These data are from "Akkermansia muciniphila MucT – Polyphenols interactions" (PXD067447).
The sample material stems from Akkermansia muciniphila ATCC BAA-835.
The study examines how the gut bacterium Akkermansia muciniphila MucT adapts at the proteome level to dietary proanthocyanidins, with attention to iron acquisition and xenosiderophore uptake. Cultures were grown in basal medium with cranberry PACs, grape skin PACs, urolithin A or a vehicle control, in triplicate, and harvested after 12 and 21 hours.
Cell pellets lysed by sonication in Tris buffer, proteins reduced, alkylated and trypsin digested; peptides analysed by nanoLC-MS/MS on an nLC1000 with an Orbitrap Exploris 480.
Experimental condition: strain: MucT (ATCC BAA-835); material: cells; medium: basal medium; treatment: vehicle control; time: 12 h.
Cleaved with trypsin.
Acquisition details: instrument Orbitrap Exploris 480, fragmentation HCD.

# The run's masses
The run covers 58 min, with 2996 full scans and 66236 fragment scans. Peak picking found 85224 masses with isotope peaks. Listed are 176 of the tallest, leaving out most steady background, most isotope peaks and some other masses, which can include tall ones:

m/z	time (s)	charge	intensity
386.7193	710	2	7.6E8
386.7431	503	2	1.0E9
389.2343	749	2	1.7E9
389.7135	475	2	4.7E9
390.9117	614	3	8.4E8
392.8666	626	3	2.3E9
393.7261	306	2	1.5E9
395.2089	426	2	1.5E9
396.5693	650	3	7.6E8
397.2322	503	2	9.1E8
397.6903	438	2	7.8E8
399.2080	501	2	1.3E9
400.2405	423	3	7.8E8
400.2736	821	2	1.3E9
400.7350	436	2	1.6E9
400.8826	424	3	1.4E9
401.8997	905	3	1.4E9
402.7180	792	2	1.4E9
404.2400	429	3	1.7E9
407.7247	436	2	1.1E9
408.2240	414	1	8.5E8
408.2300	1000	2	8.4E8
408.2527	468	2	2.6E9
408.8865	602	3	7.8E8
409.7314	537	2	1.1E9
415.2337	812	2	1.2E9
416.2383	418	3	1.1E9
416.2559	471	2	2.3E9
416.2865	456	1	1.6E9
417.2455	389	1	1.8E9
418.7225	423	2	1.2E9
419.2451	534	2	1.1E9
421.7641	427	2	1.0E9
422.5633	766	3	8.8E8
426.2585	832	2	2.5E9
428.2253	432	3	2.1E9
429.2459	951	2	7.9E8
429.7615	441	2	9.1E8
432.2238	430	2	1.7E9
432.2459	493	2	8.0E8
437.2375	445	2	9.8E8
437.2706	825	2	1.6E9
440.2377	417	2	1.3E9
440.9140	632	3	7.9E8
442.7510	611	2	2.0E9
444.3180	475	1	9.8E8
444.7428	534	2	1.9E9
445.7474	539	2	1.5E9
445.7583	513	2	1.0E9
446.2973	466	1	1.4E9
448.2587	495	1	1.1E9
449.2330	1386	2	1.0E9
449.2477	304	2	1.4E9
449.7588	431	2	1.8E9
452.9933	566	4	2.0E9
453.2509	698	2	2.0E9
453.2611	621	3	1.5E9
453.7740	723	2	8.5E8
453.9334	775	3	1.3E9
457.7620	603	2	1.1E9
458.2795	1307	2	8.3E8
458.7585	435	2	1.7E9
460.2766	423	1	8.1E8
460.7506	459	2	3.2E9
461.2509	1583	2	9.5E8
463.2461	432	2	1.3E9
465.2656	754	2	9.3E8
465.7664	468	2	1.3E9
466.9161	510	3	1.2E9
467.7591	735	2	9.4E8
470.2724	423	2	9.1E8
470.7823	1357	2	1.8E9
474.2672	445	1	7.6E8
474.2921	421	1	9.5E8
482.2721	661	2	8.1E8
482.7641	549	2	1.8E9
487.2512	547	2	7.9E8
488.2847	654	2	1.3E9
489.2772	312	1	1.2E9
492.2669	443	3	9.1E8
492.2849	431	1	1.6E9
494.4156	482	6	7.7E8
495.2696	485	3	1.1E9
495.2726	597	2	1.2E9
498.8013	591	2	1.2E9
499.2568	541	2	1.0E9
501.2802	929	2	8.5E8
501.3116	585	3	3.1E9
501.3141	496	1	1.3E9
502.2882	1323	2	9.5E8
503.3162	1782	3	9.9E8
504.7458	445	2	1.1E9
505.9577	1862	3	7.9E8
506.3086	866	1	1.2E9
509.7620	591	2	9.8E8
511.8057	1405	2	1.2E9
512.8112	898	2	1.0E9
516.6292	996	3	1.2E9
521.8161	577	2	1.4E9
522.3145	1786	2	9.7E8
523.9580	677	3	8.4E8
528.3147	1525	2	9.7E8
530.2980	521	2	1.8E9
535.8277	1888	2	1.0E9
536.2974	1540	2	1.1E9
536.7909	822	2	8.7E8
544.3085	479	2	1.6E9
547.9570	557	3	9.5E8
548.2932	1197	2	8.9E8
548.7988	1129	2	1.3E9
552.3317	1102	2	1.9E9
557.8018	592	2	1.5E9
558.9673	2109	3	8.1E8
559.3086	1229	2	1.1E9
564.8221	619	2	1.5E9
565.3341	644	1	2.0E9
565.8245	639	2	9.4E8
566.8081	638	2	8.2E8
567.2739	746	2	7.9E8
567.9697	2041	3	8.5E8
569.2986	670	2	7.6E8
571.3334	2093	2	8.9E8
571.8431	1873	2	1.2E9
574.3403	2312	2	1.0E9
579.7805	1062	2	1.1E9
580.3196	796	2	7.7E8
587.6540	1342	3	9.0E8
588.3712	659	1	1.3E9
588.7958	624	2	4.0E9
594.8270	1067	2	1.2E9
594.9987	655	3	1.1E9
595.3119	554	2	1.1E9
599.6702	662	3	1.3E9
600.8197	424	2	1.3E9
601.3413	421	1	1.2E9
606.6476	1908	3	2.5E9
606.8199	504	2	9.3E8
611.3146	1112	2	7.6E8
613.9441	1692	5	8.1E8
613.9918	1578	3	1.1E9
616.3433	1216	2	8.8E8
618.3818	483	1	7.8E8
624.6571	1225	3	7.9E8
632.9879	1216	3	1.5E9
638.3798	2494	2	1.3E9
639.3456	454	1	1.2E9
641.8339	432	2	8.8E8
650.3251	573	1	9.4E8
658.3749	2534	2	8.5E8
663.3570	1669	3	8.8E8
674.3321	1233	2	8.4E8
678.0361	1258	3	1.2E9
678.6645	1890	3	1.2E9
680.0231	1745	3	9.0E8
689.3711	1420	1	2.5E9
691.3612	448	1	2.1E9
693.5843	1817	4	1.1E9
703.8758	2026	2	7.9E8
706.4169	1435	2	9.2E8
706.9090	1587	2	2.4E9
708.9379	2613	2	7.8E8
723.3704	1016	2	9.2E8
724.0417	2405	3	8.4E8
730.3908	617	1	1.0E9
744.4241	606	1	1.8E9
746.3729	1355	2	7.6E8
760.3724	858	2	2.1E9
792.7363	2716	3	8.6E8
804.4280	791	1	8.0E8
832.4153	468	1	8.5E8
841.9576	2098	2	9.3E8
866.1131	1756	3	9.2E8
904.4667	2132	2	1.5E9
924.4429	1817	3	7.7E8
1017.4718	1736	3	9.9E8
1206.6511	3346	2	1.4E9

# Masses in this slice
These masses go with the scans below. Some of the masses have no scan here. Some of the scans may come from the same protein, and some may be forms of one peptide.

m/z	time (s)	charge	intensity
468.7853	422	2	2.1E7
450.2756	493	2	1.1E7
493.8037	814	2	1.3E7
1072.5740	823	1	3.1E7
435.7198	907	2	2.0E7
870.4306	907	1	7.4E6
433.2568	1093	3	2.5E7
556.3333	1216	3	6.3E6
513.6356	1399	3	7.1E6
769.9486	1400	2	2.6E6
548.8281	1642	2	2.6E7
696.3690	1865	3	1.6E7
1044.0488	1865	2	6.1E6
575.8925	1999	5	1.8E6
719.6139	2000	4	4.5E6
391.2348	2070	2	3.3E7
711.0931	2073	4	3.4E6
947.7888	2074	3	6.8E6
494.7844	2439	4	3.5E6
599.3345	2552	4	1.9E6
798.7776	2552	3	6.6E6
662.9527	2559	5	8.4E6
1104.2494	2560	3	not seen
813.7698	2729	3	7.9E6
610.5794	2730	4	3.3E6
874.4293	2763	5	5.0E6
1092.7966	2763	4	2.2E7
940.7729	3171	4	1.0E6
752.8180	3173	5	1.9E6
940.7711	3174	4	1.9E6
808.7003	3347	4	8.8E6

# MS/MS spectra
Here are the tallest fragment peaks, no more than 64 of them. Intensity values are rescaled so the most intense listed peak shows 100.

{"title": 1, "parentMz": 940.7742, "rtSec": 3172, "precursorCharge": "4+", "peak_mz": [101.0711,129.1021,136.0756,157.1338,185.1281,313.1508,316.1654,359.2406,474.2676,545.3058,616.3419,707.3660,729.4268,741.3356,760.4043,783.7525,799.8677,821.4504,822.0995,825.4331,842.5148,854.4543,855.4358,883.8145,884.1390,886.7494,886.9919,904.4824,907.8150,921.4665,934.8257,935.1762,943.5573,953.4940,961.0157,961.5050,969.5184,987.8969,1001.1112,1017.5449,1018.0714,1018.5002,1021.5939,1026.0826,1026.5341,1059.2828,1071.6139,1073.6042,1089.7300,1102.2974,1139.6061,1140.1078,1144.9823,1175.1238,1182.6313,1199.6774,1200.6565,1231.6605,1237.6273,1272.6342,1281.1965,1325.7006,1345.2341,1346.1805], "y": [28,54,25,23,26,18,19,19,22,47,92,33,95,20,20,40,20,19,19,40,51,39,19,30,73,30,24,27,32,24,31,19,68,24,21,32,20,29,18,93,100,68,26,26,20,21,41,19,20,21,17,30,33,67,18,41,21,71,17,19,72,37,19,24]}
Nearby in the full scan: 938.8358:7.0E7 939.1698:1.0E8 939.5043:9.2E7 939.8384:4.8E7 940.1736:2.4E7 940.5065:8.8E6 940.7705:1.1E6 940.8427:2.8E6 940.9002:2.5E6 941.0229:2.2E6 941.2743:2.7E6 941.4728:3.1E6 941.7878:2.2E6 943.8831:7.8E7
Proposed peptide: TKDGKKQEVQDGWIGHIIPFALVQQTLLAADLAR
Estimated confidence: 90%
Alternative assignments: none in contention
From: site-specific DNA-methyltransferase (adenine-specific) (Amuc_1915, B2UNL2)
Fragment assignments: {"101.0711": "Q immonium", "157.1338": "internal AL-28", "185.1281": "internal AL", "316.1654": "internal PFA", "359.2406": "y3", "474.2676": "y4", "545.3058": "y5", "616.3419": "y6", "729.4268": "y7", "783.7525": "b21(3+)", "821.4504": "b22(3+)", "842.5148": "y8", "943.5573": "y9", "1017.5449": "b18(2+)", "1071.6139": "y10", "1139.6061": "b20(2+)", "1140.1078": "b20(2+) iso1", "1175.1238": "b21(2+)", "1199.6774": "y11", "1231.6605": "b22(2+)", "1281.1965": "b23(2+)", "1345.2341": "b24(2+)"}

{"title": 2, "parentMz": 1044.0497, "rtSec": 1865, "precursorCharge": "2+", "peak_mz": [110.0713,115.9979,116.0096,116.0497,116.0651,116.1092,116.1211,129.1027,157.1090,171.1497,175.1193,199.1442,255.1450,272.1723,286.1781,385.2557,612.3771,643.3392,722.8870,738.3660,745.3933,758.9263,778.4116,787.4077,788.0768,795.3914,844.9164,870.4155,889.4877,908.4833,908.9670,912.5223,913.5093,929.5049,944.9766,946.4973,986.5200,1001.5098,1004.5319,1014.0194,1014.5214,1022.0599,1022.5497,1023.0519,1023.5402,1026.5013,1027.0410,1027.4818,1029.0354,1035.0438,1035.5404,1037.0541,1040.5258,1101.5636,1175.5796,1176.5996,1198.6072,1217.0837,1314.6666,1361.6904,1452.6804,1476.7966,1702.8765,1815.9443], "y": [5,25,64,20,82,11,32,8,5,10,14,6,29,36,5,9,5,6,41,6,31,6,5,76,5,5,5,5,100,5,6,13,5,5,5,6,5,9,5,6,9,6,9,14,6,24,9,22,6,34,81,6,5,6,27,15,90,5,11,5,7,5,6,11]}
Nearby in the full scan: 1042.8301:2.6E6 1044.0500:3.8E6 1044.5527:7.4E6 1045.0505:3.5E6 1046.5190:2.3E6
Proposed peptide: VVSLDEIRGNDYNLNIPR
Estimated confidence: 99%
Alternative assignments: none in contention
From: site-specific DNA-methyltransferase (adenine-specific) (Amuc_1915, B2UNL2)
Fragment assignments: {"157.1090": "y1-18", "171.1497": "a2", "175.1193": "y1", "199.1442": "b2", "255.1450": "y2-17", "272.1723": "y2", "286.1781": "b3", "385.2557": "y3", "612.3771": "y5", "643.3392": "b6", "722.8870": "y12(2+)", "738.3660": "b13(2+)", "778.4116": "y13-18(2+)", "787.4077": "y13(2+)", "844.9164": "y14(2+)", "889.4877": "y7", "908.4833": "b16(2+)", "912.5223": "b8", "944.9766": "y16(2+)", "986.5200": "y8-18", "1004.5319": "y8", "1035.0438": "precursor-18(2+)", "1035.5404": "precursor-17(2+)", "1175.5796": "y10", "1198.6072": "b11", "1314.6666": "y11-17", "1361.6904": "b12", "1815.9443": "b16"}

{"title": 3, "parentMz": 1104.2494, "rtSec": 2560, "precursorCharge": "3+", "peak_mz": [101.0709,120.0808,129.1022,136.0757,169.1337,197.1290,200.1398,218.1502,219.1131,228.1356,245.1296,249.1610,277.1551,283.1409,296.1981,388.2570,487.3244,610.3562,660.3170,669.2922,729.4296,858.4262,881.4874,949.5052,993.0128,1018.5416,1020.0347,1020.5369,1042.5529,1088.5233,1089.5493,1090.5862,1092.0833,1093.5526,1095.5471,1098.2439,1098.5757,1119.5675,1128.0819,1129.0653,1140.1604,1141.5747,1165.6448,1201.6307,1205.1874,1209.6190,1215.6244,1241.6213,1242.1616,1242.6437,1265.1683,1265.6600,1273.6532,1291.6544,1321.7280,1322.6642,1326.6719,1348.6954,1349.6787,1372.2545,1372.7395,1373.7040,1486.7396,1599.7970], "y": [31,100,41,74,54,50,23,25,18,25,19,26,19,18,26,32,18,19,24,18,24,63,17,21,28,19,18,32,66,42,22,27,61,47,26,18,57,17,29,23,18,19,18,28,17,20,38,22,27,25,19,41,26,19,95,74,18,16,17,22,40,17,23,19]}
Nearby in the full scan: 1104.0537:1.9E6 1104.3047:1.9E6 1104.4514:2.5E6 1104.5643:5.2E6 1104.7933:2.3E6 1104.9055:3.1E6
Proposed peptide: AGEFYTPHEVSLLMSEIVAAHLKDRQQIK
Estimated confidence: 60%
Alternative assignments: none in contention
From: site-specific DNA-methyltransferase (adenine-specific) (Amuc_1915, B2UNL2), if the peptide is right
Fragment assignments: {"101.0709": "a2", "120.0808": "F immonium", "129.1022": "y1-18", "136.0757": "Y immonium", "388.2570": "y3", "610.3562": "y10-17(2+)", "669.2922": "b6", "1098.2439": "precursor-18(3+)", "1098.5757": "precursor-17(3+)", "1140.1604": "y20(2+)", "1321.7280": "y23(2+)", "1372.2545": "y24(2+)"}

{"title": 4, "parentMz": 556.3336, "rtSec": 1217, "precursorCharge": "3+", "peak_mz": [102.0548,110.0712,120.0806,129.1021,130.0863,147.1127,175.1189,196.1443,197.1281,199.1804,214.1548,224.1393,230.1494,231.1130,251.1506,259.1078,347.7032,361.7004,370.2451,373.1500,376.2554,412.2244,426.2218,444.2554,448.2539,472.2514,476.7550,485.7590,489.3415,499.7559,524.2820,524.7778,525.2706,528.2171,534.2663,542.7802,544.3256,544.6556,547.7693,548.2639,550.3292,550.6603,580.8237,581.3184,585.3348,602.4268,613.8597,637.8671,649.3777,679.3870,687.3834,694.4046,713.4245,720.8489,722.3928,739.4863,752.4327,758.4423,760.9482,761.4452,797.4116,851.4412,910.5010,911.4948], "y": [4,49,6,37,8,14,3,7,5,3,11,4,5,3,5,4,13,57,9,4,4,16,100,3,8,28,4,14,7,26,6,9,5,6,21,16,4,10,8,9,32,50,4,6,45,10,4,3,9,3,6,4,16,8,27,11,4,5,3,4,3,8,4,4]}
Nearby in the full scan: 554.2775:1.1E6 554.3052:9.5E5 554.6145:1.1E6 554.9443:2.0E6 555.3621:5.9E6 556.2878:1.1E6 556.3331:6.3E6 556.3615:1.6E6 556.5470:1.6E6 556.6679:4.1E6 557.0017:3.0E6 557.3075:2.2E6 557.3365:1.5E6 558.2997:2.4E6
Proposed peptide: QIKADSTALHLLTKK
Estimated confidence: 99%
Alternative assignments: none in contention
From: site-specific DNA-methyltransferase (adenine-specific) (Amuc_1915, B2UNL2)
Fragment assignments: {"110.0712": "H immonium", "129.1021": "y1-18", "130.0863": "y1-17", "147.1127": "y1", "214.1548": "a2", "224.1393": "b2-18", "370.2451": "b3", "376.2554": "y3", "489.3415": "y4", "524.2820": "b10-18(2+)", "524.7778": "b10-17(2+)", "550.3292": "precursor-18(3+)", "550.6603": "precursor-17(3+)", "580.8237": "b11-18(2+)", "581.3184": "b11-17(2+)", "602.4268": "y5", "613.8597": "y11(2+)", "637.8671": "b12-17(2+)", "649.3777": "y12(2+)", "713.4245": "y13(2+)", "739.4863": "y6", "752.4327": "b14-17(2+)", "760.9482": "b14(2+)", "761.4452": "y14-17(2+)", "797.4116": "b8-18", "910.5010": "b9-18", "911.4948": "b9-17"}

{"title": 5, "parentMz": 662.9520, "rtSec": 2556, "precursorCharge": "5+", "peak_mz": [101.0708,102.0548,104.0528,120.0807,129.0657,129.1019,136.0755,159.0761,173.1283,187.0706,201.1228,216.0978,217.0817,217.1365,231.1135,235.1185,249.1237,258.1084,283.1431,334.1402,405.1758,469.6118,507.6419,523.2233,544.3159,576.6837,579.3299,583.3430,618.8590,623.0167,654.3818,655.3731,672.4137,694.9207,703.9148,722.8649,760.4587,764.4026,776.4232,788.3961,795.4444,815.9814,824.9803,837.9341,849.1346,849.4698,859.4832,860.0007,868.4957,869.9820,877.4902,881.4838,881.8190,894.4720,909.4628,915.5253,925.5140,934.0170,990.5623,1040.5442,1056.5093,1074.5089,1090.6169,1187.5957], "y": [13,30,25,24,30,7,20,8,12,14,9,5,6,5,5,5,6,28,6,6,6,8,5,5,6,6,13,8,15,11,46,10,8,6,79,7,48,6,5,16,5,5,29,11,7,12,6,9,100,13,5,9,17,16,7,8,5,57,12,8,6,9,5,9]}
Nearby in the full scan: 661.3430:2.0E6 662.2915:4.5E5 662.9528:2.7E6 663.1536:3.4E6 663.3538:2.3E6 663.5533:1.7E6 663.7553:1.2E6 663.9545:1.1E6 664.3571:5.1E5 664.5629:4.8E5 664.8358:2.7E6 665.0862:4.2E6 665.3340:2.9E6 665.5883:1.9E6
Proposed peptide: AGEFYTPHEVSLLMSEIVAAHLKDRQQIK
Estimated confidence: 99%
Alternative assignments: none in contention
From: site-specific DNA-methyltransferase (adenine-specific) (Amuc_1915, B2UNL2)
Fragment assignments: {"101.0708": "a2", "102.0548": "E immonium", "104.0528": "M immonium", "120.0807": "F immonium", "129.0657": "b2", "129.1019": "y1-18", "136.0755": "Y immonium", "159.0761": "internal GE-28", "173.1283": "internal SL-28", "187.0706": "internal GE", "201.1228": "internal SL", "217.0817": "internal SE", "235.1185": "internal PH", "258.1084": "b3", "334.1402": "internal GEF", "405.1758": "b4", "469.6118": "y12(3+)", "579.3299": "y15(3+)", "583.3430": "y9(2+)", "618.8590": "y10(2+)", "623.0167": "y16(3+)", "654.3818": "y11(2+)", "672.4137": "y5", "694.9207": "y12-18(2+)", "703.9148": "y12(2+)", "722.8649": "b13(2+)", "760.4587": "y13(2+)", "815.9814": "y14-18(2+)", "824.9803": "y14(2+)", "849.1346": "y22(3+)", "849.4698": "y22(3+) iso1", "859.4832": "y15-18(2+)", "868.4957": "y15(2+)", "881.4838": "y23(3+)", "881.8190": "y23(3+) iso1", "915.5253": "y7", "925.5140": "y16-17(2+)", "934.0170": "y16(2+)", "990.5623": "y17(2+)", "1090.6169": "y19(2+)"}

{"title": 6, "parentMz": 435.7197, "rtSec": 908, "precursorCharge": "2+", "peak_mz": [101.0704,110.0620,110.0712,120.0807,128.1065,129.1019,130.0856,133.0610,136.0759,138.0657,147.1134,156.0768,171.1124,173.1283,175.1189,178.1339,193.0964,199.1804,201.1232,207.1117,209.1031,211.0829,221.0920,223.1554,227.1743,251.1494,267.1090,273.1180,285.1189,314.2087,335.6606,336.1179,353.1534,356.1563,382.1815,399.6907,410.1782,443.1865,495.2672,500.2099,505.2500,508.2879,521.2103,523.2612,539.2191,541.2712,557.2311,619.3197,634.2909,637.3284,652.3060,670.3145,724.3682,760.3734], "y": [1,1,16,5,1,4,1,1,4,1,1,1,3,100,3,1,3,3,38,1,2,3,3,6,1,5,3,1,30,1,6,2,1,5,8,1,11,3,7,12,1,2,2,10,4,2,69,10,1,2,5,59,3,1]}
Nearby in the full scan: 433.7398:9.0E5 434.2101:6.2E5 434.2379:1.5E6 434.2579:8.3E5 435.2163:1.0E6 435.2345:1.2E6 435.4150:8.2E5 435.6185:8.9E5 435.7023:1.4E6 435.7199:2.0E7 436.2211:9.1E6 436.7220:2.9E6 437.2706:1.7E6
Proposed peptide: SLLGGSAHE
Estimated confidence: 99%
Alternative assignments: none in contention
From: site-specific DNA-methyltransferase (adenine-specific) (Amuc_1915, B2UNL2)
Fragment assignments: {"110.0712": "H immonium", "171.1124": "internal LG", "173.1283": "a2", "199.1804": "internal LL-28", "201.1232": "b2", "209.1031": "internal AH", "227.1743": "internal LL", "267.1090": "y2-18", "273.1180": "internal GGSA", "285.1189": "y2", "314.2087": "b3", "335.6606": "y7(2+)", "356.1563": "y3", "443.1865": "y4", "500.2099": "y5", "539.2191": "y6-18", "557.2311": "y6", "652.3060": "y7-18", "670.3145": "y7"}

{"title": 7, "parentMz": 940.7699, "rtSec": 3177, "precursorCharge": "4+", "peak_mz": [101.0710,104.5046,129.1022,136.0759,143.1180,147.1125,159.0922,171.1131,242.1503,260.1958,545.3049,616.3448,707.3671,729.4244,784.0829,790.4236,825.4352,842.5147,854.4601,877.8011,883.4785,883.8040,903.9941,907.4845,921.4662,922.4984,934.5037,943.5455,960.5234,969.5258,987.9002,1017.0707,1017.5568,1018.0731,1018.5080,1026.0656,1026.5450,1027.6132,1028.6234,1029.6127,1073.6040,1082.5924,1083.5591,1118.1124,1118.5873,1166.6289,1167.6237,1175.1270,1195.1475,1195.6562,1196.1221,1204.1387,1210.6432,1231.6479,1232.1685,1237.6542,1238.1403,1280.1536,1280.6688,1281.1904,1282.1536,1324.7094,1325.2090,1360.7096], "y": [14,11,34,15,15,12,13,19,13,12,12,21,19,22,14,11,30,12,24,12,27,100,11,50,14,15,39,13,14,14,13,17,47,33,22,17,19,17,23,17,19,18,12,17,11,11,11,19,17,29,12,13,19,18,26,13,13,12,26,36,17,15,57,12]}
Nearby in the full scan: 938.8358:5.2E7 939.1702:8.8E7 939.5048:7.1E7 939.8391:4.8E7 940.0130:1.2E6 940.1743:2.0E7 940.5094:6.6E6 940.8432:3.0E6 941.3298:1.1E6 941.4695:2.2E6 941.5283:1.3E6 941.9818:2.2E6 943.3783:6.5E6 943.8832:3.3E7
The same precursor as scan 1 and at about the same time. Recurring here: scan 1's b21(2+), b22(2+), b23(2+), y5, y6, y7, y8 and y9.
Proposed peptide: TKDGKKQEVQDGWIGHIIPFALVQQTLLAADLAR
Estimated confidence: 90%
Alternative assignments: none in contention
From: site-specific DNA-methyltransferase (adenine-specific) (Amuc_1915, B2UNL2)
Fragment assignments: {"101.0710": "Q immonium", "159.0922": "W immonium", "545.3049": "y5", "616.3448": "y6", "729.4244": "y7", "842.5147": "y8", "854.4601": "b23(3+)", "883.4785": "y32(4+)", "943.5455": "y9", "1017.5568": "b18(2+)", "1166.6289": "b21-17(2+)", "1175.1270": "b21(2+)", "1231.6479": "b22(2+)", "1281.1904": "b23(2+)"}

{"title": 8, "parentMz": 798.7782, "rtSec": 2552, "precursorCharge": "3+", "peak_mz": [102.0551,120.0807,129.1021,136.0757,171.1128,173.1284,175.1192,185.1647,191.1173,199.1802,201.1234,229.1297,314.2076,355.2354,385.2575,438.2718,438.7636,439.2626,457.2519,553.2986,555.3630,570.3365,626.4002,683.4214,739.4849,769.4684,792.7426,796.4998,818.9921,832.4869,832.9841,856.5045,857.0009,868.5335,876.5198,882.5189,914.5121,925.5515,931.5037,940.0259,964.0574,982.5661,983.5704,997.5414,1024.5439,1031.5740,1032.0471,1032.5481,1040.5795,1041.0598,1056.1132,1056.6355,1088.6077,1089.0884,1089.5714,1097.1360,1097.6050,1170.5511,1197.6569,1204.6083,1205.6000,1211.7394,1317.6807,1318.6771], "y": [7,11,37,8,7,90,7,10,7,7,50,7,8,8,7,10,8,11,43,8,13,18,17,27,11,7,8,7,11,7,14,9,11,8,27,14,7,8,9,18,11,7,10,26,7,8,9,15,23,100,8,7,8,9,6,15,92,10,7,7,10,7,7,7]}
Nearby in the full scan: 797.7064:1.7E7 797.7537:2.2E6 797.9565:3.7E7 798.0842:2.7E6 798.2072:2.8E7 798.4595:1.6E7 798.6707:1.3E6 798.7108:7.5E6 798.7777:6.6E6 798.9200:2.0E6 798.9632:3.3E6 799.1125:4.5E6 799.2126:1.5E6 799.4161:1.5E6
Proposed peptide: SIISDDVFSRLN[+0.9840]GLPLIDKYK
Estimated confidence: 90%
Alternative assignments: none in contention
From: site-specific DNA-methyltransferase (adenine-specific) (Amuc_1915, B2UNL2)
Fragment assignments: {"120.0807": "F immonium", "129.1021": "y1-18", "136.0757": "Y immonium", "171.1128": "internal GL", "173.1284": "a2", "201.1234": "b2", "314.2076": "b3", "438.2718": "y3", "438.7636": "y7(2+)", "553.2986": "y4", "832.9841": "y14(2+)", "876.5198": "y7", "882.5189": "y15(2+)", "931.5037": "y16-17(2+)", "940.0259": "y16(2+)", "997.5414": "y17(2+)", "1032.0471": "y18-18(2+)", "1032.5481": "y18-17(2+)", "1041.0598": "y18(2+)", "1088.6077": "y19-18(2+)", "1089.0884": "y19-17(2+)", "1097.6050": "y19(2+)", "1197.6569": "precursor(2+)"}

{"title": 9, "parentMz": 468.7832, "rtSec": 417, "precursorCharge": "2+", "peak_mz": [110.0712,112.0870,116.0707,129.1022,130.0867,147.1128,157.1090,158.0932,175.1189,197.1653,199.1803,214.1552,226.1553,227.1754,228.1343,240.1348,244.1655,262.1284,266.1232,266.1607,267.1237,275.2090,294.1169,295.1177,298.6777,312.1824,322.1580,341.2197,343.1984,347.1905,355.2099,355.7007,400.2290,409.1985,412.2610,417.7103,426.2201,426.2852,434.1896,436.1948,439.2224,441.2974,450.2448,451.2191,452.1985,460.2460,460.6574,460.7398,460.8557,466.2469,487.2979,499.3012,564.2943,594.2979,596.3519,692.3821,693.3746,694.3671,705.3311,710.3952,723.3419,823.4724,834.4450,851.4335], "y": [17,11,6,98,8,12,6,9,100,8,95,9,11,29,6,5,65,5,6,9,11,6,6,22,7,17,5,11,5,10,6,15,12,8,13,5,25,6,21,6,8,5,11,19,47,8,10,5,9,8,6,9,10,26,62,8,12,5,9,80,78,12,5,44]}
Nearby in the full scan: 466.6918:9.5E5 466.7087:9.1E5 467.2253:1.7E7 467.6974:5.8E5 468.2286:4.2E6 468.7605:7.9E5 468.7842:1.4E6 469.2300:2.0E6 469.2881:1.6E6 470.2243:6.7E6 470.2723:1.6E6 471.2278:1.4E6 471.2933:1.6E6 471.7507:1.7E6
Proposed peptide: LINPSHKK
Estimated confidence: 90%
Alternative assignments: none in contention
From: site-specific DNA-methyltransferase (adenine-specific) (Amuc_1915, B2UNL2)
Fragment assignments: {"110.0712": "H immonium", "129.1022": "y1-18", "130.0867": "y1-17", "147.1128": "y1", "199.1803": "a2", "227.1754": "b2", "275.2090": "y2", "298.6777": "y5(2+)", "341.2197": "b3", "347.1905": "y6-17(2+)", "355.7007": "y6(2+)", "412.2610": "y3", "436.1948": "internal NPSH", "450.2448": "internal PSHK", "499.3012": "y4", "596.3519": "y5", "692.3821": "y6-18", "693.3746": "y6-17", "710.3952": "y6", "823.4724": "y7"}

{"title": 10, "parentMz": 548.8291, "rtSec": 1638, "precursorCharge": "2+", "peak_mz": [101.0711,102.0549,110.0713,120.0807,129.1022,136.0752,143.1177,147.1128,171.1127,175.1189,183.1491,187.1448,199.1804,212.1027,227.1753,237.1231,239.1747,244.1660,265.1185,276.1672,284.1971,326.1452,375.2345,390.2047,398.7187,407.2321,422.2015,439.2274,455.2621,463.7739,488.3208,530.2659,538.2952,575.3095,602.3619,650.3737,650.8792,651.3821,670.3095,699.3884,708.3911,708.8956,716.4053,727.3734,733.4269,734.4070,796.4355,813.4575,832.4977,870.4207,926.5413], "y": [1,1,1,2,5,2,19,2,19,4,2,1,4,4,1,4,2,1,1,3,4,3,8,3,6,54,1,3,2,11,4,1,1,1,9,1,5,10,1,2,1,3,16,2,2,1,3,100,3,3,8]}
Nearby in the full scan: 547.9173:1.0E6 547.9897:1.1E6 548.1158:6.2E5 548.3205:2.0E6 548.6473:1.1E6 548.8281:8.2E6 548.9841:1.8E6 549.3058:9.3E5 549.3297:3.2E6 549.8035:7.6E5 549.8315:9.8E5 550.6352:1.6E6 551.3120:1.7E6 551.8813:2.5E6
Proposed peptide: GILPNNIVTR
Estimated confidence: 99%
Alternative assignments: none in contention
From: site-specific DNA-methyltransferase (adenine-specific) (Amuc_1915, B2UNL2)
Fragment assignments: {"143.1177": "a2", "171.1127": "b2", "175.1189": "y1", "199.1804": "internal IL-28", "212.1027": "internal PN", "227.1753": "internal IL", "276.1672": "y2", "284.1971": "b3", "326.1452": "internal PNN", "375.2345": "y3", "398.7187": "y7-17(2+)", "407.2321": "y7(2+)", "439.2274": "internal LPNN", "455.2621": "y8-17(2+)", "463.7739": "y8(2+)", "488.3208": "y4", "538.2952": "internal PNNIV", "602.3619": "y5", "716.4053": "y6", "796.4355": "y7-17", "813.4575": "y7", "926.5413": "y8"}

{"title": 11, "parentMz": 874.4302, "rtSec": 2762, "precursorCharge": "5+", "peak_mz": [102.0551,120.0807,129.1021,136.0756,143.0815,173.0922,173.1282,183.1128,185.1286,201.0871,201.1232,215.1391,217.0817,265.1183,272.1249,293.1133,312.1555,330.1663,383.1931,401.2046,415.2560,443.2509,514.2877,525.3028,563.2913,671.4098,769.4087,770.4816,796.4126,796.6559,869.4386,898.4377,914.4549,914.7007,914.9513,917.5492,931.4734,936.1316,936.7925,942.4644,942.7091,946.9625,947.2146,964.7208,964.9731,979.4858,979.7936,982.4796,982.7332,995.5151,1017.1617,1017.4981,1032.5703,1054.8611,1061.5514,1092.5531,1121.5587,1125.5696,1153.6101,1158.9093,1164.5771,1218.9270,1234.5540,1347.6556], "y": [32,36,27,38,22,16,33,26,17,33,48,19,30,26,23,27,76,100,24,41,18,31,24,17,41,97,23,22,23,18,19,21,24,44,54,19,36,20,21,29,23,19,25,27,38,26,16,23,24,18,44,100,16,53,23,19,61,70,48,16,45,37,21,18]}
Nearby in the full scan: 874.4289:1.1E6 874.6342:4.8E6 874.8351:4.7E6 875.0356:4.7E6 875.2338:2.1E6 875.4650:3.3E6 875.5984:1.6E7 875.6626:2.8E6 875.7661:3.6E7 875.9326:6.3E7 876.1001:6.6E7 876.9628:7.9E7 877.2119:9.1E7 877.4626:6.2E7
Proposed peptide: LSELAAEYESLLNELSEEDKDKPFVNDEGDAFVPKEVAK
Estimated confidence: 90%
Alternative assignments: none in contention
From: site-specific DNA-methyltransferase (adenine-specific) (Amuc_1915, B2UNL2)
Fragment assignments: {"102.0551": "E immonium", "120.0807": "F immonium", "129.1021": "y1-18", "136.0756": "Y immonium", "143.0815": "internal AA", "173.0922": "internal AE-28", "173.1282": "a2", "183.1128": "b2-18", "185.1286": "internal LA", "201.0871": "internal AE", "201.1232": "b2", "217.0817": "internal SE", "265.1183": "internal EY-28", "272.1249": "internal AAE", "293.1133": "internal EY", "312.1555": "b3-18", "330.1663": "b3", "401.2046": "internal SELA", "415.2560": "a4", "443.2509": "b4", "514.2877": "b5", "525.3028": "internal PKEVA", "671.4098": "y6", "770.4816": "y7", "898.4377": "y24(3+)", "917.5492": "y8", "931.4734": "y17(2+)", "936.1316": "y25(3+)", "995.5151": "y18(2+)", "1017.1617": "y27(3+)", "1017.4981": "y27(3+) iso1", "1054.8611": "y28(3+)", "1092.5531": "y29(3+)", "1121.5587": "y30(3+)", "1164.5771": "y31(3+)", "1218.9270": "y32(3+)"}

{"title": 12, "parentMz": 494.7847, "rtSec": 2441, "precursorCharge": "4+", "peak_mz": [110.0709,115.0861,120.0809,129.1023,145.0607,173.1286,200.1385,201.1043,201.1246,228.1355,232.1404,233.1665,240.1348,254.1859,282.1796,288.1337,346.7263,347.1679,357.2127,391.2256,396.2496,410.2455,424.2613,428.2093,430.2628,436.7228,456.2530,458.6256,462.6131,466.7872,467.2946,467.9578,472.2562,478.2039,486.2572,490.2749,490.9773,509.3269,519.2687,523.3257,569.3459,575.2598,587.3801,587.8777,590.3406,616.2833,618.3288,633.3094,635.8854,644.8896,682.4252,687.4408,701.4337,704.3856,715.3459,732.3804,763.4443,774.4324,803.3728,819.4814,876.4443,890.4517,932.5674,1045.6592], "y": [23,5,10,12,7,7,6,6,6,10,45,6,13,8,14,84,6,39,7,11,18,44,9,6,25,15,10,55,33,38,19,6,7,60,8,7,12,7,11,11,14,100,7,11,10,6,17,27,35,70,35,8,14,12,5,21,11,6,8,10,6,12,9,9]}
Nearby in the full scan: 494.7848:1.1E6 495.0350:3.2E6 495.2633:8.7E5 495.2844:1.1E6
Proposed peptide: AIRDLLHLIKDIPMDGR
Estimated confidence: 99%
Alternative assignments: none in contention
From: site-specific DNA-methyltransferase (adenine-specific) (Amuc_1915, B2UNL2)
Fragment assignments: {"110.0709": "H immonium", "232.1404": "y2", "288.1337": "y5(2+)", "347.1679": "y3", "357.2127": "internal IKD", "410.2455": "b7(2+)", "430.2628": "b11(3+)", "456.2530": "b4", "466.7872": "b8(2+)", "467.9578": "b12(3+)", "478.2039": "y4", "490.2749": "precursor-18(4+)", "523.3257": "b9(2+)", "569.3459": "b5", "575.2598": "y5", "587.3801": "b10(2+)", "635.8854": "b11-18(2+)", "644.8896": "b11(2+)", "682.4252": "b6", "701.4337": "b12(2+)", "704.3856": "y12(2+)", "803.3728": "y7", "819.4814": "b7", "932.5674": "b8", "1045.6592": "b9"}

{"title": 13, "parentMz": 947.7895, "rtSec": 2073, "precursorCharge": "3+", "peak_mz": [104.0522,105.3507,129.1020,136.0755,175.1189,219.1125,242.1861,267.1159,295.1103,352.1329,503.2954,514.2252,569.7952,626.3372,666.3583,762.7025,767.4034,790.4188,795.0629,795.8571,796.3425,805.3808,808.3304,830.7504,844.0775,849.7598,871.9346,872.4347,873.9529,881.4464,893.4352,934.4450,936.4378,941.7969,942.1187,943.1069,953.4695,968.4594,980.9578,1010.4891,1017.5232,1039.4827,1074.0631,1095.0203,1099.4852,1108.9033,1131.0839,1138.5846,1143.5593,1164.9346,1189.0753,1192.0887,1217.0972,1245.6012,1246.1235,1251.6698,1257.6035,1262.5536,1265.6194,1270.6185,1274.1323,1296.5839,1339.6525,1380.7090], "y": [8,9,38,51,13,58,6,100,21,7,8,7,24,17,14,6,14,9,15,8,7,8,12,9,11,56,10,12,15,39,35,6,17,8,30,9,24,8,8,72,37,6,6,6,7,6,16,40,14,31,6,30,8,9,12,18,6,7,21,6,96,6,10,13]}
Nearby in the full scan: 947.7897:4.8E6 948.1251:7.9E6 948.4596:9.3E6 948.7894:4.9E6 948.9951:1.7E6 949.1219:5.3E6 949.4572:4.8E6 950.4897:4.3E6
Proposed peptide: YMGGGDNIKYYAQELKENTYNLTR
Estimated confidence: 99%
Alternative assignments: none in contention
From: site-specific DNA-methyltransferase (adenine-specific) (Amuc_1915, B2UNL2)
Fragment assignments: {"104.0522": "M immonium", "136.0755": "Y immonium", "175.1189": "y1", "242.1861": "internal IK", "267.1159": "a2", "295.1103": "b2", "352.1329": "b3", "503.2954": "y4", "569.7952": "y9(2+)", "626.3372": "y10(2+)", "666.3583": "y5", "767.4034": "y6", "795.8571": "b14(2+)", "808.3304": "b8", "830.7504": "y21(3+)", "849.7598": "y22(3+)", "871.9346": "y14(2+)", "872.4347": "y14(2+) iso1", "881.4464": "y7", "893.4352": "y23(3+)", "941.7969": "precursor-18(3+)", "942.1187": "precursor-17(3+)", "953.4695": "y15(2+)", "980.9578": "b17(2+)", "1010.4891": "y8", "1017.5232": "y16(2+)", "1074.0631": "y17(2+)", "1099.4852": "b10", "1131.0839": "y18(2+)", "1138.5846": "y9", "1217.0972": "y20(2+)", "1245.6012": "y21(2+)", "1251.6698": "y10", "1262.5536": "b11", "1265.6194": "y22-17(2+)", "1274.1323": "y22(2+)", "1339.6525": "y23(2+)", "1380.7090": "y11"}

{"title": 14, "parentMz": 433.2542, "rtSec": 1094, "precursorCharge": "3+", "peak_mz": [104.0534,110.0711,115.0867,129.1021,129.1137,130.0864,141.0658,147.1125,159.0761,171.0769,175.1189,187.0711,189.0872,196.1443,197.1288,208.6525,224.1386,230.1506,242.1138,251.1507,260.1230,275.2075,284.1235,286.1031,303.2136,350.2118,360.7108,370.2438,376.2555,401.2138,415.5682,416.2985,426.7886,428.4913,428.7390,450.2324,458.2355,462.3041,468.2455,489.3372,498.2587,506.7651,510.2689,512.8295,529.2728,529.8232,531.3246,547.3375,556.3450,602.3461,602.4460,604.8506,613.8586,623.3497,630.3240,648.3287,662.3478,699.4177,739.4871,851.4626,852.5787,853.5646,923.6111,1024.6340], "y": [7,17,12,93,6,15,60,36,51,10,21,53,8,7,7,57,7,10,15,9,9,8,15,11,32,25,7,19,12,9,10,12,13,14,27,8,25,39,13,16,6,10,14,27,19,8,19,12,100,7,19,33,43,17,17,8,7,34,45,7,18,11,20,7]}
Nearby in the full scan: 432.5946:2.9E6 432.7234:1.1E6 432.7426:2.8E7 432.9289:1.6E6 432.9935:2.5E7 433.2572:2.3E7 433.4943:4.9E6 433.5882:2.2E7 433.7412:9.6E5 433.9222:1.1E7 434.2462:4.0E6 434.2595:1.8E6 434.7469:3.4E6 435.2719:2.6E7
Relative to scan 4, the neutral mass is about 369.24 Da lighter. Shared peaks include scan 4's y1, y3, y4, y6 and y11(2+).
Proposed peptide: ADSTALHLLTKK
Estimated confidence: 99%
Alternative assignments: none in contention
From: site-specific DNA-methyltransferase (adenine-specific) (Amuc_1915, B2UNL2)
Fragment assignments: {"110.0711": "H immonium", "129.1021": "y1-18", "130.0864": "y1-17", "147.1125": "y1", "159.0761": "a2", "171.0769": "internal ST-18", "187.0711": "b2", "189.0872": "internal ST", "230.1506": "internal TK", "242.1138": "internal STA-18", "251.1507": "internal LH", "260.1230": "internal STA", "275.2075": "y2", "370.2438": "y6(2+)", "376.2555": "y3", "426.7886": "y7(2+)", "462.3041": "y8(2+)", "489.3372": "y4", "512.8295": "y9(2+)", "547.3375": "y10-18(2+)", "556.3450": "y10(2+)", "604.8506": "y11-18(2+)", "613.8586": "y11(2+)", "739.4871": "y6", "852.5787": "y7", "923.6111": "y8"}

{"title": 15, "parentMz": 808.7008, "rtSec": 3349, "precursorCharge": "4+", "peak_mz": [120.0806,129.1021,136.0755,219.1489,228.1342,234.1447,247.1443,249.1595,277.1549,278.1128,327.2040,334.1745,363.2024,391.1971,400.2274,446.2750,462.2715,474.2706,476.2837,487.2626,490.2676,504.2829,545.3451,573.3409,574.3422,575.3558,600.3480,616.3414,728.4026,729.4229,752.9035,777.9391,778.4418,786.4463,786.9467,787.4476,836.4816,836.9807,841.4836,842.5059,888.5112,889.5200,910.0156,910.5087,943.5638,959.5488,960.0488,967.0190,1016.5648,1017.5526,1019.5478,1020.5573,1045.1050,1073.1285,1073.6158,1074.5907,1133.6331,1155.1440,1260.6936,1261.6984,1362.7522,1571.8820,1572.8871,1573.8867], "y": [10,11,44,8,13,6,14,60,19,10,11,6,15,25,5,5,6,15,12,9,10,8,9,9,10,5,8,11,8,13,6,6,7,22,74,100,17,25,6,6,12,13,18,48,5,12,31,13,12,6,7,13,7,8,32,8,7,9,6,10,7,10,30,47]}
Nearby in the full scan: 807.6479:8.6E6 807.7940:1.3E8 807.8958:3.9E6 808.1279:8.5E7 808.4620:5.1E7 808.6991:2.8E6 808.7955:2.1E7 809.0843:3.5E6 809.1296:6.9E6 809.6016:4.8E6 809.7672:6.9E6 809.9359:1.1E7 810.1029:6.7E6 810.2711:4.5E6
Proposed peptide: KQEVQDGWIGHIIPFALVQQTLLAADLAR as its M+1 isotope
Estimated confidence: 90%
Alternative assignments: none in contention
From: site-specific DNA-methyltransferase (adenine-specific) (Amuc_1915, B2UNL2)
Fragment assignments: {"120.0806": "b2-18(2+)", "474.2706": "y4", "600.3480": "y11(2+)", "616.3414": "y6", "729.4229": "y7", "752.9035": "b13(2+)", "842.5059": "y8", "943.5638": "y9", "967.0190": "b17(2+)", "1016.5648": "b18(2+)", "1019.5478": "b28(3+)"}

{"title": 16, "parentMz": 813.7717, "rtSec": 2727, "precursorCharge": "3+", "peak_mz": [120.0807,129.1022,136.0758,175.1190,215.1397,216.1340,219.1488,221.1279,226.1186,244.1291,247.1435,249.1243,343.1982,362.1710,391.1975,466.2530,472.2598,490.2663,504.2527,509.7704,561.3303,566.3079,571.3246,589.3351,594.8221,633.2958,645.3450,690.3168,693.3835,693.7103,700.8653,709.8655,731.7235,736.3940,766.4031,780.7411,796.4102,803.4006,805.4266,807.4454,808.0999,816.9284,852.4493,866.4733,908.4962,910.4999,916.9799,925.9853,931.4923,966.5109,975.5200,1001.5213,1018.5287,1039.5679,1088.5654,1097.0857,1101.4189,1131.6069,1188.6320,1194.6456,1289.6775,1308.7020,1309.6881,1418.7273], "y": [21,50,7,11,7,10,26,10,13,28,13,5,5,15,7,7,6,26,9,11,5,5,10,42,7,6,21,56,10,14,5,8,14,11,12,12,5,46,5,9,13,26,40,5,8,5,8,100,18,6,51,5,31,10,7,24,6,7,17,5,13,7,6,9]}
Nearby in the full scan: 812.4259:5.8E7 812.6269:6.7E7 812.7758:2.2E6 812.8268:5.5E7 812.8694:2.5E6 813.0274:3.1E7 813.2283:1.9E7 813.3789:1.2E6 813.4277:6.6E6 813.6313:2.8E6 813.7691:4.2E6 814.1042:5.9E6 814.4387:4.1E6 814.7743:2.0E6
Proposed peptide: VFDKVFATLETGLSKLGENSGAR
Estimated confidence: 99%
Alternative assignments: none in contention
From: site-specific DNA-methyltransferase (adenine-specific) (Amuc_1915, B2UNL2)
Fragment assignments: {"120.0807": "F immonium", "175.1190": "y1", "215.1397": "internal TL", "216.1340": "internal SK", "219.1488": "a2", "244.1291": "internal DK", "247.1435": "b2", "343.1982": "internal DKV", "362.1710": "b3", "391.1975": "internal FDK", "466.2530": "y9(2+)", "472.2598": "b4-18", "490.2663": "b4", "504.2527": "y5", "509.7704": "y10(2+)", "566.3079": "y11(2+)", "571.3246": "b5-18", "589.3351": "b5", "594.8221": "y12(2+)", "633.2958": "y6", "645.3450": "y13(2+)", "690.3168": "y7", "693.3835": "y20(3+)", "700.8653": "y14-18(2+)", "709.8655": "y14(2+)", "731.7235": "y21(3+)", "736.3940": "b6", "766.4031": "y15(2+)", "780.7411": "y22(3+)", "803.4006": "y8", "807.4454": "b7", "808.0999": "precursor-17(3+)", "816.9284": "y16(2+)", "852.4493": "y17(2+)", "908.4962": "b8", "916.9799": "y18-18(2+)", "925.9853": "y18(2+)", "931.4923": "y9", "966.5109": "y19-18(2+)", "975.5200": "y19(2+)", "1018.5287": "y10", "1039.5679": "y20(2+)", "1088.5654": "b21-18(2+)", "1097.0857": "y21(2+)", "1131.6069": "y11", "1188.6320": "y12", "1289.6775": "y13", "1418.7273": "y14"}

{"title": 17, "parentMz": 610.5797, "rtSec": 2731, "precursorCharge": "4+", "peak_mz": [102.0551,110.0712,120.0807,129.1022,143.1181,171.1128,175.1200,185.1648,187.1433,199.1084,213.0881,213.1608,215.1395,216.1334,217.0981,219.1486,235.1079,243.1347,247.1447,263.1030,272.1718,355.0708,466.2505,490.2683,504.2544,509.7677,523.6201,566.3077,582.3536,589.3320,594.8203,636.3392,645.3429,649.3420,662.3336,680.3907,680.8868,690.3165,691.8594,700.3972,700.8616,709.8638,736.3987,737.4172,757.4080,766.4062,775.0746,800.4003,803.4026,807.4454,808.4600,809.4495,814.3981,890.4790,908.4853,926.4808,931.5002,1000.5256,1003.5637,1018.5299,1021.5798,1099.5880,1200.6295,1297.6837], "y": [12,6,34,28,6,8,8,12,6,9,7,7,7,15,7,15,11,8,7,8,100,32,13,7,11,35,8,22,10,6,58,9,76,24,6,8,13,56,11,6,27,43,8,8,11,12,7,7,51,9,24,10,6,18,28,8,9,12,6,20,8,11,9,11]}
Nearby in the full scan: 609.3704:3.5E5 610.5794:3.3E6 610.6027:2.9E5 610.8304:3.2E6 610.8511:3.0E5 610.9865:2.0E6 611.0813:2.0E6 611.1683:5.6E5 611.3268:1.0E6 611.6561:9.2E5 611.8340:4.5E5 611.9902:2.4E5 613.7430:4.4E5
Same neutral mass as scan 16, in a different charge state and at about the same time. The peaks in common include scan 16's y9(2+), y10, y10(2+), y11(2+), y12(2+), y13(2+), y14(2+) and y15(2+).
Proposed peptide: VFDKVFATLETGLSKLGENSGAR
Estimated confidence: 99%
Alternative assignments: none in contention
From: site-specific DNA-methyltransferase (adenine-specific) (Amuc_1915, B2UNL2)
Fragment assignments: {"102.0551": "E immonium", "120.0807": "F immonium", "143.1181": "internal GL-28", "171.1128": "internal GL", "175.1200": "y1", "187.1433": "internal TL-28", "215.1395": "internal TL", "216.1334": "internal SK", "219.1486": "a2", "235.1079": "internal FD-28", "243.1347": "internal LE", "247.1447": "b2", "263.1030": "internal FD", "466.2505": "y9(2+)", "490.2683": "b4", "504.2544": "y5", "509.7677": "y10(2+)", "566.3077": "y11(2+)", "589.3320": "b5", "594.8203": "y12(2+)", "636.3392": "y13-18(2+)", "645.3429": "y13(2+)", "690.3165": "y7", "700.8616": "y14-18(2+)", "709.8638": "y14(2+)", "736.3987": "b6", "757.4080": "y15-18(2+)", "766.4062": "y15(2+)", "803.4026": "y8", "807.4454": "b7", "890.4790": "b8-18", "908.4853": "b8", "931.5002": "y9", "1000.5256": "y10-18", "1003.5637": "b9-18", "1018.5299": "y10", "1021.5798": "b9"}

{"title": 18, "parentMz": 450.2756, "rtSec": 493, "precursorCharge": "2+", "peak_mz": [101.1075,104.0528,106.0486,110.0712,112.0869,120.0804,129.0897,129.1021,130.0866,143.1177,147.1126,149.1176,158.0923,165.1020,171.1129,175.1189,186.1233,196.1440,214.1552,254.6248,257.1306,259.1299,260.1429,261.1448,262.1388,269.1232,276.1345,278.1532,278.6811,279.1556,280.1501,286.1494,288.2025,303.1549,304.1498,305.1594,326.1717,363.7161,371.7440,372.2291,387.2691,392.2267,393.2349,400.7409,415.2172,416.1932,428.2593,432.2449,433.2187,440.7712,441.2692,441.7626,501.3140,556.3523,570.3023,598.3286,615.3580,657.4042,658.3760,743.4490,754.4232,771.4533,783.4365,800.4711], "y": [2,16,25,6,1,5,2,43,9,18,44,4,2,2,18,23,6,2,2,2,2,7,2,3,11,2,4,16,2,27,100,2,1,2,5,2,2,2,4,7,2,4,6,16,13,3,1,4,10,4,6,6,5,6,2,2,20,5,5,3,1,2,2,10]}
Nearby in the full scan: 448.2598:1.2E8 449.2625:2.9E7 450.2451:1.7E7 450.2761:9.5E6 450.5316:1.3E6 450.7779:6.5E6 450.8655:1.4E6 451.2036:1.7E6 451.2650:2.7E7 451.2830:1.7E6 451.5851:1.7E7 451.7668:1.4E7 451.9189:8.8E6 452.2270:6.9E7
Proposed peptide: VGKNNVLR
Estimated confidence: 99%
Alternative assignments: none in contention
From: site-specific DNA-methyltransferase (adenine-specific) (Amuc_1915, B2UNL2)
Fragment assignments: {"101.1075": "K immonium", "112.0869": "R-17 immonium", "129.1021": "a2", "158.0923": "y1-17", "175.1189": "y1", "288.2025": "y2", "363.7161": "y6-17(2+)", "372.2291": "y6(2+)", "387.2691": "y3", "392.2267": "y7-17(2+)", "400.7409": "y7(2+)", "441.2692": "precursor-18(2+)", "441.7626": "precursor-17(2+)", "501.3140": "y4", "598.3286": "y5-17", "615.3580": "y5", "743.4490": "y6", "800.4711": "y7"}

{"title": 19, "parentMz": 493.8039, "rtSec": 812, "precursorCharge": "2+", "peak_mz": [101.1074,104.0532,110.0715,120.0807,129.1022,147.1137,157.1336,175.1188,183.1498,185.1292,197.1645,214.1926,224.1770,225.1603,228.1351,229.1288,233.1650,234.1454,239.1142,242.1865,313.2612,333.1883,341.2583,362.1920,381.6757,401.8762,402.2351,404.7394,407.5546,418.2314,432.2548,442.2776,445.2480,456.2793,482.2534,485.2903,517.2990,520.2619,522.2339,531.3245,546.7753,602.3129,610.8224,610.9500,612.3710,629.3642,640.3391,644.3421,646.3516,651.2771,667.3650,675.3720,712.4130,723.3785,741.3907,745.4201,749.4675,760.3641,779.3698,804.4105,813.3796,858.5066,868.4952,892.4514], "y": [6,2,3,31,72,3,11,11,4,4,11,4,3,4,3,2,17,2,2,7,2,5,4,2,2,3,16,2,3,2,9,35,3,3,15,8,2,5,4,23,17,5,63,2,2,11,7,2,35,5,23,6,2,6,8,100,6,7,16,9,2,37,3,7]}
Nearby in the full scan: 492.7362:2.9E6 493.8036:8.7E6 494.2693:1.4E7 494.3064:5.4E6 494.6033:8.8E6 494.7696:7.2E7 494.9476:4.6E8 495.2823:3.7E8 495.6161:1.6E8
Proposed peptide: KIVDVVSAR
Estimated confidence: 99%
Alternative assignments: none in contention
From: site-specific DNA-methyltransferase (adenine-specific) (Amuc_1915, B2UNL2)
Fragment assignments: {"101.1074": "a1", "175.1188": "y1", "214.1926": "a2", "224.1770": "b2-18", "225.1603": "b2-17", "229.1288": "y2-17", "242.1865": "b2", "313.2612": "a3", "333.1883": "y3", "341.2583": "b3", "432.2548": "y4", "456.2793": "b4", "485.2903": "precursor-17(2+)", "531.3245": "y5", "646.3516": "y6", "745.4201": "y7", "858.5066": "y8"}

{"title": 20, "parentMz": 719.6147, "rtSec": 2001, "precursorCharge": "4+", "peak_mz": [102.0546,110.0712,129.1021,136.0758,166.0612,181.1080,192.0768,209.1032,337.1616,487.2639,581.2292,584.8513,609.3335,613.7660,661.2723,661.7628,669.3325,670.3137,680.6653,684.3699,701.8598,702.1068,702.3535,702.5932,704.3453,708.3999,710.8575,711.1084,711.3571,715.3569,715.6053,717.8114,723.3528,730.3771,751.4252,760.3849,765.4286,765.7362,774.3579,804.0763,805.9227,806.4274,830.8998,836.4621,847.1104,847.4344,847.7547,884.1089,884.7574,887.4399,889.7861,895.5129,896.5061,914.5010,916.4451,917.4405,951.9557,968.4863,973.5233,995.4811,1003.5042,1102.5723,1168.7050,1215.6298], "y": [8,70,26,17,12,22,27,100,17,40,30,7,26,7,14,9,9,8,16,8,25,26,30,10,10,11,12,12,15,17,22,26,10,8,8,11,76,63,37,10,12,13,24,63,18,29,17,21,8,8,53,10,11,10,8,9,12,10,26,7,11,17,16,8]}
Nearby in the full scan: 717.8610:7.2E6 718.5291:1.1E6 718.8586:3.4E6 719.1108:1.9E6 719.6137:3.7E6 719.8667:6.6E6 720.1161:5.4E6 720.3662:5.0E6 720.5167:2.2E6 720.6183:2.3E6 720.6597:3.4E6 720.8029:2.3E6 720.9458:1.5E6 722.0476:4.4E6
Proposed peptide: AHQEDPDRENELLLLEHAGVYTIGR
Estimated confidence: 99%
Alternative assignments: none in contention
From: Octanoyltransferase (iA-lipB, D2N2H0)
Fragment assignments: {"102.0546": "E immonium", "110.0712": "H immonium", "136.0758": "Y immonium", "181.1080": "a2", "209.1032": "b2", "337.1616": "b3", "487.2639": "y9(2+)", "581.2292": "b5", "609.3335": "y5", "661.2723": "b11(2+)", "680.6653": "b17(3+)", "704.3453": "b18(3+)", "708.3999": "y6", "715.3569": "precursor-17(4+)", "715.6053": "precursor-17(4+) iso1", "717.8114": "b12(2+)", "723.3528": "b19(3+)", "765.4286": "y7", "765.7362": "y20(3+)", "774.3579": "b13(2+)", "804.0763": "y21(3+)", "830.8998": "b14(2+)", "836.4621": "y8", "847.1104": "y22(3+)", "887.4399": "b15(2+)", "889.7861": "y23(3+)", "951.9557": "b16(2+)", "973.5233": "y9", "1102.5723": "y10", "1215.6298": "y11"}

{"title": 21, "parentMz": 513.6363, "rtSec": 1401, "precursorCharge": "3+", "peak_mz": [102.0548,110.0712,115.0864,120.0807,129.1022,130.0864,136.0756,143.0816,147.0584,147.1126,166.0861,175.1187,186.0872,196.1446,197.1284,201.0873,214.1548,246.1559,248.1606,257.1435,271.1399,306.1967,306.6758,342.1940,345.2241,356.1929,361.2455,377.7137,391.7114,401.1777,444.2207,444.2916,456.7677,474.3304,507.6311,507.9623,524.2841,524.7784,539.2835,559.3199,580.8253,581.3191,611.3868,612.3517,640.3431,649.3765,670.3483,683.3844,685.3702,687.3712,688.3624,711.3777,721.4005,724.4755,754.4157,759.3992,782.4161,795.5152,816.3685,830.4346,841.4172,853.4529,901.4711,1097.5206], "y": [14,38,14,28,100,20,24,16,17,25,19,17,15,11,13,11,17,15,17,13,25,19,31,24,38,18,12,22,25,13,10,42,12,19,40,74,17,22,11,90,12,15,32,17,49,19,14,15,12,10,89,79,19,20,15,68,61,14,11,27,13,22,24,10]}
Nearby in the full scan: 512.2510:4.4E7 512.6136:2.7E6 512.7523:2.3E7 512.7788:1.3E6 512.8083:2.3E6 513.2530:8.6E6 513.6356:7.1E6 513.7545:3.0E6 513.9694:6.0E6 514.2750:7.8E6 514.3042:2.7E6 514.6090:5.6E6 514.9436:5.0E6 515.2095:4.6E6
Compared with scan 4, this peptide measures about 128.09 Da lighter. Recurring here: that scan's y1. Shifted by that mass, divided by the ion's charge: scan 4's y3 to 248.1606 (y2 here), y4 to 361.2455 (y3 here), y5 to 474.3304 (y4 here), y6 to 611.3868 (y5 here), y13(2+) to 649.3765 (y12(2+) here).
Proposed peptide: QIKADSTALHLLTK
Estimated confidence: 99%
Alternative assignments: none in contention
From: site-specific DNA-methyltransferase (adenine-specific) (Amuc_1915, B2UNL2)
Fragment assignments: {"110.0712": "H immonium", "129.1022": "y1-18", "130.0864": "y1-17", "147.1126": "y1", "214.1548": "a2", "248.1606": "y2", "306.1967": "y5(2+)", "361.2455": "y3", "474.3304": "y4", "507.6311": "precursor-18(3+)", "507.9623": "precursor-17(3+)", "524.2841": "b10-18(2+)", "524.7784": "b10-17(2+)", "539.2835": "b5-17", "580.8253": "b11-18(2+)", "581.3191": "b11-17(2+)", "611.3868": "y5", "649.3765": "y12(2+)", "724.4755": "y6", "795.5152": "y7"}

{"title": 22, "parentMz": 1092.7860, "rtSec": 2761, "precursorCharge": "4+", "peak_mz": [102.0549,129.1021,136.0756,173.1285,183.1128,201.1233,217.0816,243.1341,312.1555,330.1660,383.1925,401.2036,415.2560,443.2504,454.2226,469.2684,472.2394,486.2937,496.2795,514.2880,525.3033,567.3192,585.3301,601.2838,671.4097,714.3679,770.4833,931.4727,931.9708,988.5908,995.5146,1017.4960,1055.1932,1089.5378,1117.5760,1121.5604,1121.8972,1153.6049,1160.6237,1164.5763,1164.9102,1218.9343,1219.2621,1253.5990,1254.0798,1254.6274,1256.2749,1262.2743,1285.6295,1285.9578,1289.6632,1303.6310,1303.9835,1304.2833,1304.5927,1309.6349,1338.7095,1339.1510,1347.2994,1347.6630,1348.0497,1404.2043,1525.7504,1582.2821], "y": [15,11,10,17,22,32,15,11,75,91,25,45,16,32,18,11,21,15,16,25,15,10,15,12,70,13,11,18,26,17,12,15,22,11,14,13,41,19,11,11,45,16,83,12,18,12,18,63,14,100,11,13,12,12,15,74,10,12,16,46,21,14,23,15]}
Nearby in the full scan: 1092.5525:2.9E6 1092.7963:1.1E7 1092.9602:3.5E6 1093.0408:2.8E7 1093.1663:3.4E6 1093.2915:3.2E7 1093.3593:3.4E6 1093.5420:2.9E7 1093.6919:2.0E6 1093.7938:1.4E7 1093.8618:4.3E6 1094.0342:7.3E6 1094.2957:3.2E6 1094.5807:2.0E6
Same neutral mass as scan 11, in a different charge state and at about the same time. Shared peaks include that scan's b5, y6, y7, y17(2+), y18(2+), y30(3+), y31(3+) and y32(3+).
Proposed peptide: LSELAAEYESLLNELSEEDKDKPFVNDEGDAFVPKEVAK
Estimated confidence: 90%
Alternative assignments: none in contention
From: site-specific DNA-methyltransferase (adenine-specific) (Amuc_1915, B2UNL2)
Fragment assignments: {"102.0549": "E immonium", "129.1021": "y1-18", "136.0756": "Y immonium", "173.1285": "a2", "183.1128": "b2-18", "201.1233": "b2", "312.1555": "b3-18", "330.1660": "b3", "401.2036": "internal SELA", "415.2560": "a4", "443.2504": "b4", "486.2937": "a5", "496.2795": "b5-18", "514.2880": "b5", "525.3033": "internal PKEVA", "567.3192": "b6-18", "585.3301": "b6", "671.4097": "y6", "714.3679": "b7", "770.4833": "y7", "931.4727": "y17(2+)", "931.9708": "y17(2+) iso1", "988.5908": "y9", "995.5146": "y18(2+)", "1121.5604": "y30(3+)", "1121.8972": "y30(3+) iso1", "1160.6237": "y11", "1164.5763": "y31(3+)", "1164.9102": "y31(3+) iso1", "1218.9343": "y32(3+)", "1285.6295": "y34(3+)", "1289.6632": "y12", "1303.6310": "y23(2+)"}

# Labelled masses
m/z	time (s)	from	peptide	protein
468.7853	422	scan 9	LINPSHKK	site-specific DNA-methyltransferase (adenine-specific) (B2UNL2)
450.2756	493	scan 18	VGKNNVLR	site-specific DNA-methyltransferase (adenine-specific) (B2UNL2)
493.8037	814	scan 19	KIVDVVSAR	site-specific DNA-methyltransferase (adenine-specific) (B2UNL2)
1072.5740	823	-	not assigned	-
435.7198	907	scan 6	SLLGGSAHE	site-specific DNA-methyltransferase (adenine-specific) (B2UNL2)
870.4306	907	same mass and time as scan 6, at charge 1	SLLGGSAHE	site-specific DNA-methyltransferase (adenine-specific) (B2UNL2)
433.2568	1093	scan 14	ADSTALHLLTKK	site-specific DNA-methyltransferase (adenine-specific) (B2UNL2)
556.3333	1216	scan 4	QIKADSTALHLLTKK	site-specific DNA-methyltransferase (adenine-specific) (B2UNL2)
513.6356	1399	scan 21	QIKADSTALHLLTK	site-specific DNA-methyltransferase (adenine-specific) (B2UNL2)
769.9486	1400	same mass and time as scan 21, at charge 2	QIKADSTALHLLTK	site-specific DNA-methyltransferase (adenine-specific) (B2UNL2)
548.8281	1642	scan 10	GILPNNIVTR	site-specific DNA-methyltransferase (adenine-specific) (B2UNL2)
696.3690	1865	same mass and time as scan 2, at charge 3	VVSLDEIRGNDYNLNIPR	site-specific DNA-methyltransferase (adenine-specific) (B2UNL2)
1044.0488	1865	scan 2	VVSLDEIRGNDYNLNIPR	site-specific DNA-methyltransferase (adenine-specific) (B2UNL2)
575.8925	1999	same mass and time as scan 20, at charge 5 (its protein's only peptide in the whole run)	AHQEDPDRENELLLLEHAGVYTIGR	iA-lipB (rests on one peptide)
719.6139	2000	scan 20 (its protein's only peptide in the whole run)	AHQEDPDRENELLLLEHAGVYTIGR	iA-lipB (rests on one peptide)
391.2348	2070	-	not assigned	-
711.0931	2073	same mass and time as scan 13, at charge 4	YMGGGDNIKYYAQELKENTYNLTR	site-specific DNA-methyltransferase (adenine-specific) (B2UNL2)
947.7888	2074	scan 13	YMGGGDNIKYYAQELKENTYNLTR	site-specific DNA-methyltransferase (adenine-specific) (B2UNL2)
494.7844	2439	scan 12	AIRDLLHLIKDIPMDGR	site-specific DNA-methyltransferase (adenine-specific) (B2UNL2)
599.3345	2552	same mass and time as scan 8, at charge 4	SIISDDVFSRLN[+0.9840]GLPLIDKYK	site-specific DNA-methyltransferase (adenine-specific) (B2UNL2)
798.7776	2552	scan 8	SIISDDVFSRLN[+0.9840]GLPLIDKYK	site-specific DNA-methyltransferase (adenine-specific) (B2UNL2)
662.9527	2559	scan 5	AGEFYTPHEVSLLMSEIVAAHLKDRQQIK	site-specific DNA-methyltransferase (adenine-specific) (B2UNL2)
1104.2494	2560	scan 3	AGEFYTPHEVSLLMSEIVAAHLKDRQQIK (uncertain)	site-specific DNA-methyltransferase (adenine-specific) (B2UNL2), if the peptide is right
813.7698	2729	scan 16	VFDKVFATLETGLSKLGENSGAR	site-specific DNA-methyltransferase (adenine-specific) (B2UNL2)
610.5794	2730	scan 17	VFDKVFATLETGLSKLGENSGAR	site-specific DNA-methyltransferase (adenine-specific) (B2UNL2)
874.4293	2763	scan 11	LSELAAEYESLLNELSEEDKDKPFVNDEGDAFVPKEVAK	site-specific DNA-methyltransferase (adenine-specific) (B2UNL2)
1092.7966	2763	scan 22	LSELAAEYESLLNELSEEDKDKPFVNDEGDAFVPKEVAK	site-specific DNA-methyltransferase (adenine-specific) (B2UNL2)
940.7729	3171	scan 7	TKDGKKQEVQDGWIGHIIPFALVQQTLLAADLAR	site-specific DNA-methyltransferase (adenine-specific) (B2UNL2)
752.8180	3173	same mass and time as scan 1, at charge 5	TKDGKKQEVQDGWIGHIIPFALVQQTLLAADLAR	site-specific DNA-methyltransferase (adenine-specific) (B2UNL2)
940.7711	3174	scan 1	TKDGKKQEVQDGWIGHIIPFALVQQTLLAADLAR	site-specific DNA-methyltransferase (adenine-specific) (B2UNL2)
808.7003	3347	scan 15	KQEVQDGWIGHIIPFALVQQTLLAADLAR as its M+1 isotope	site-specific DNA-methyltransferase (adenine-specific) (B2UNL2)

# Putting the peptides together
- Scans 1, 2, 4, 5, 6, 7, 8, 9, 10, 11, 12, 13, 14, 15, 16, 17, 18, 19, 21 and 22: 17 peptides of site-specific DNA-methyltransferase (adenine-specific) (Amuc_1915, B2UNL2). These scans cover residues 110-140, 143-159, 184-212, 234-257, 264-273, 423-430, 436-444, 453-470, 575-595, 633-666, 674-712, 743-757 and 845-853 of its 853 residues. Scan 3 may belong here too.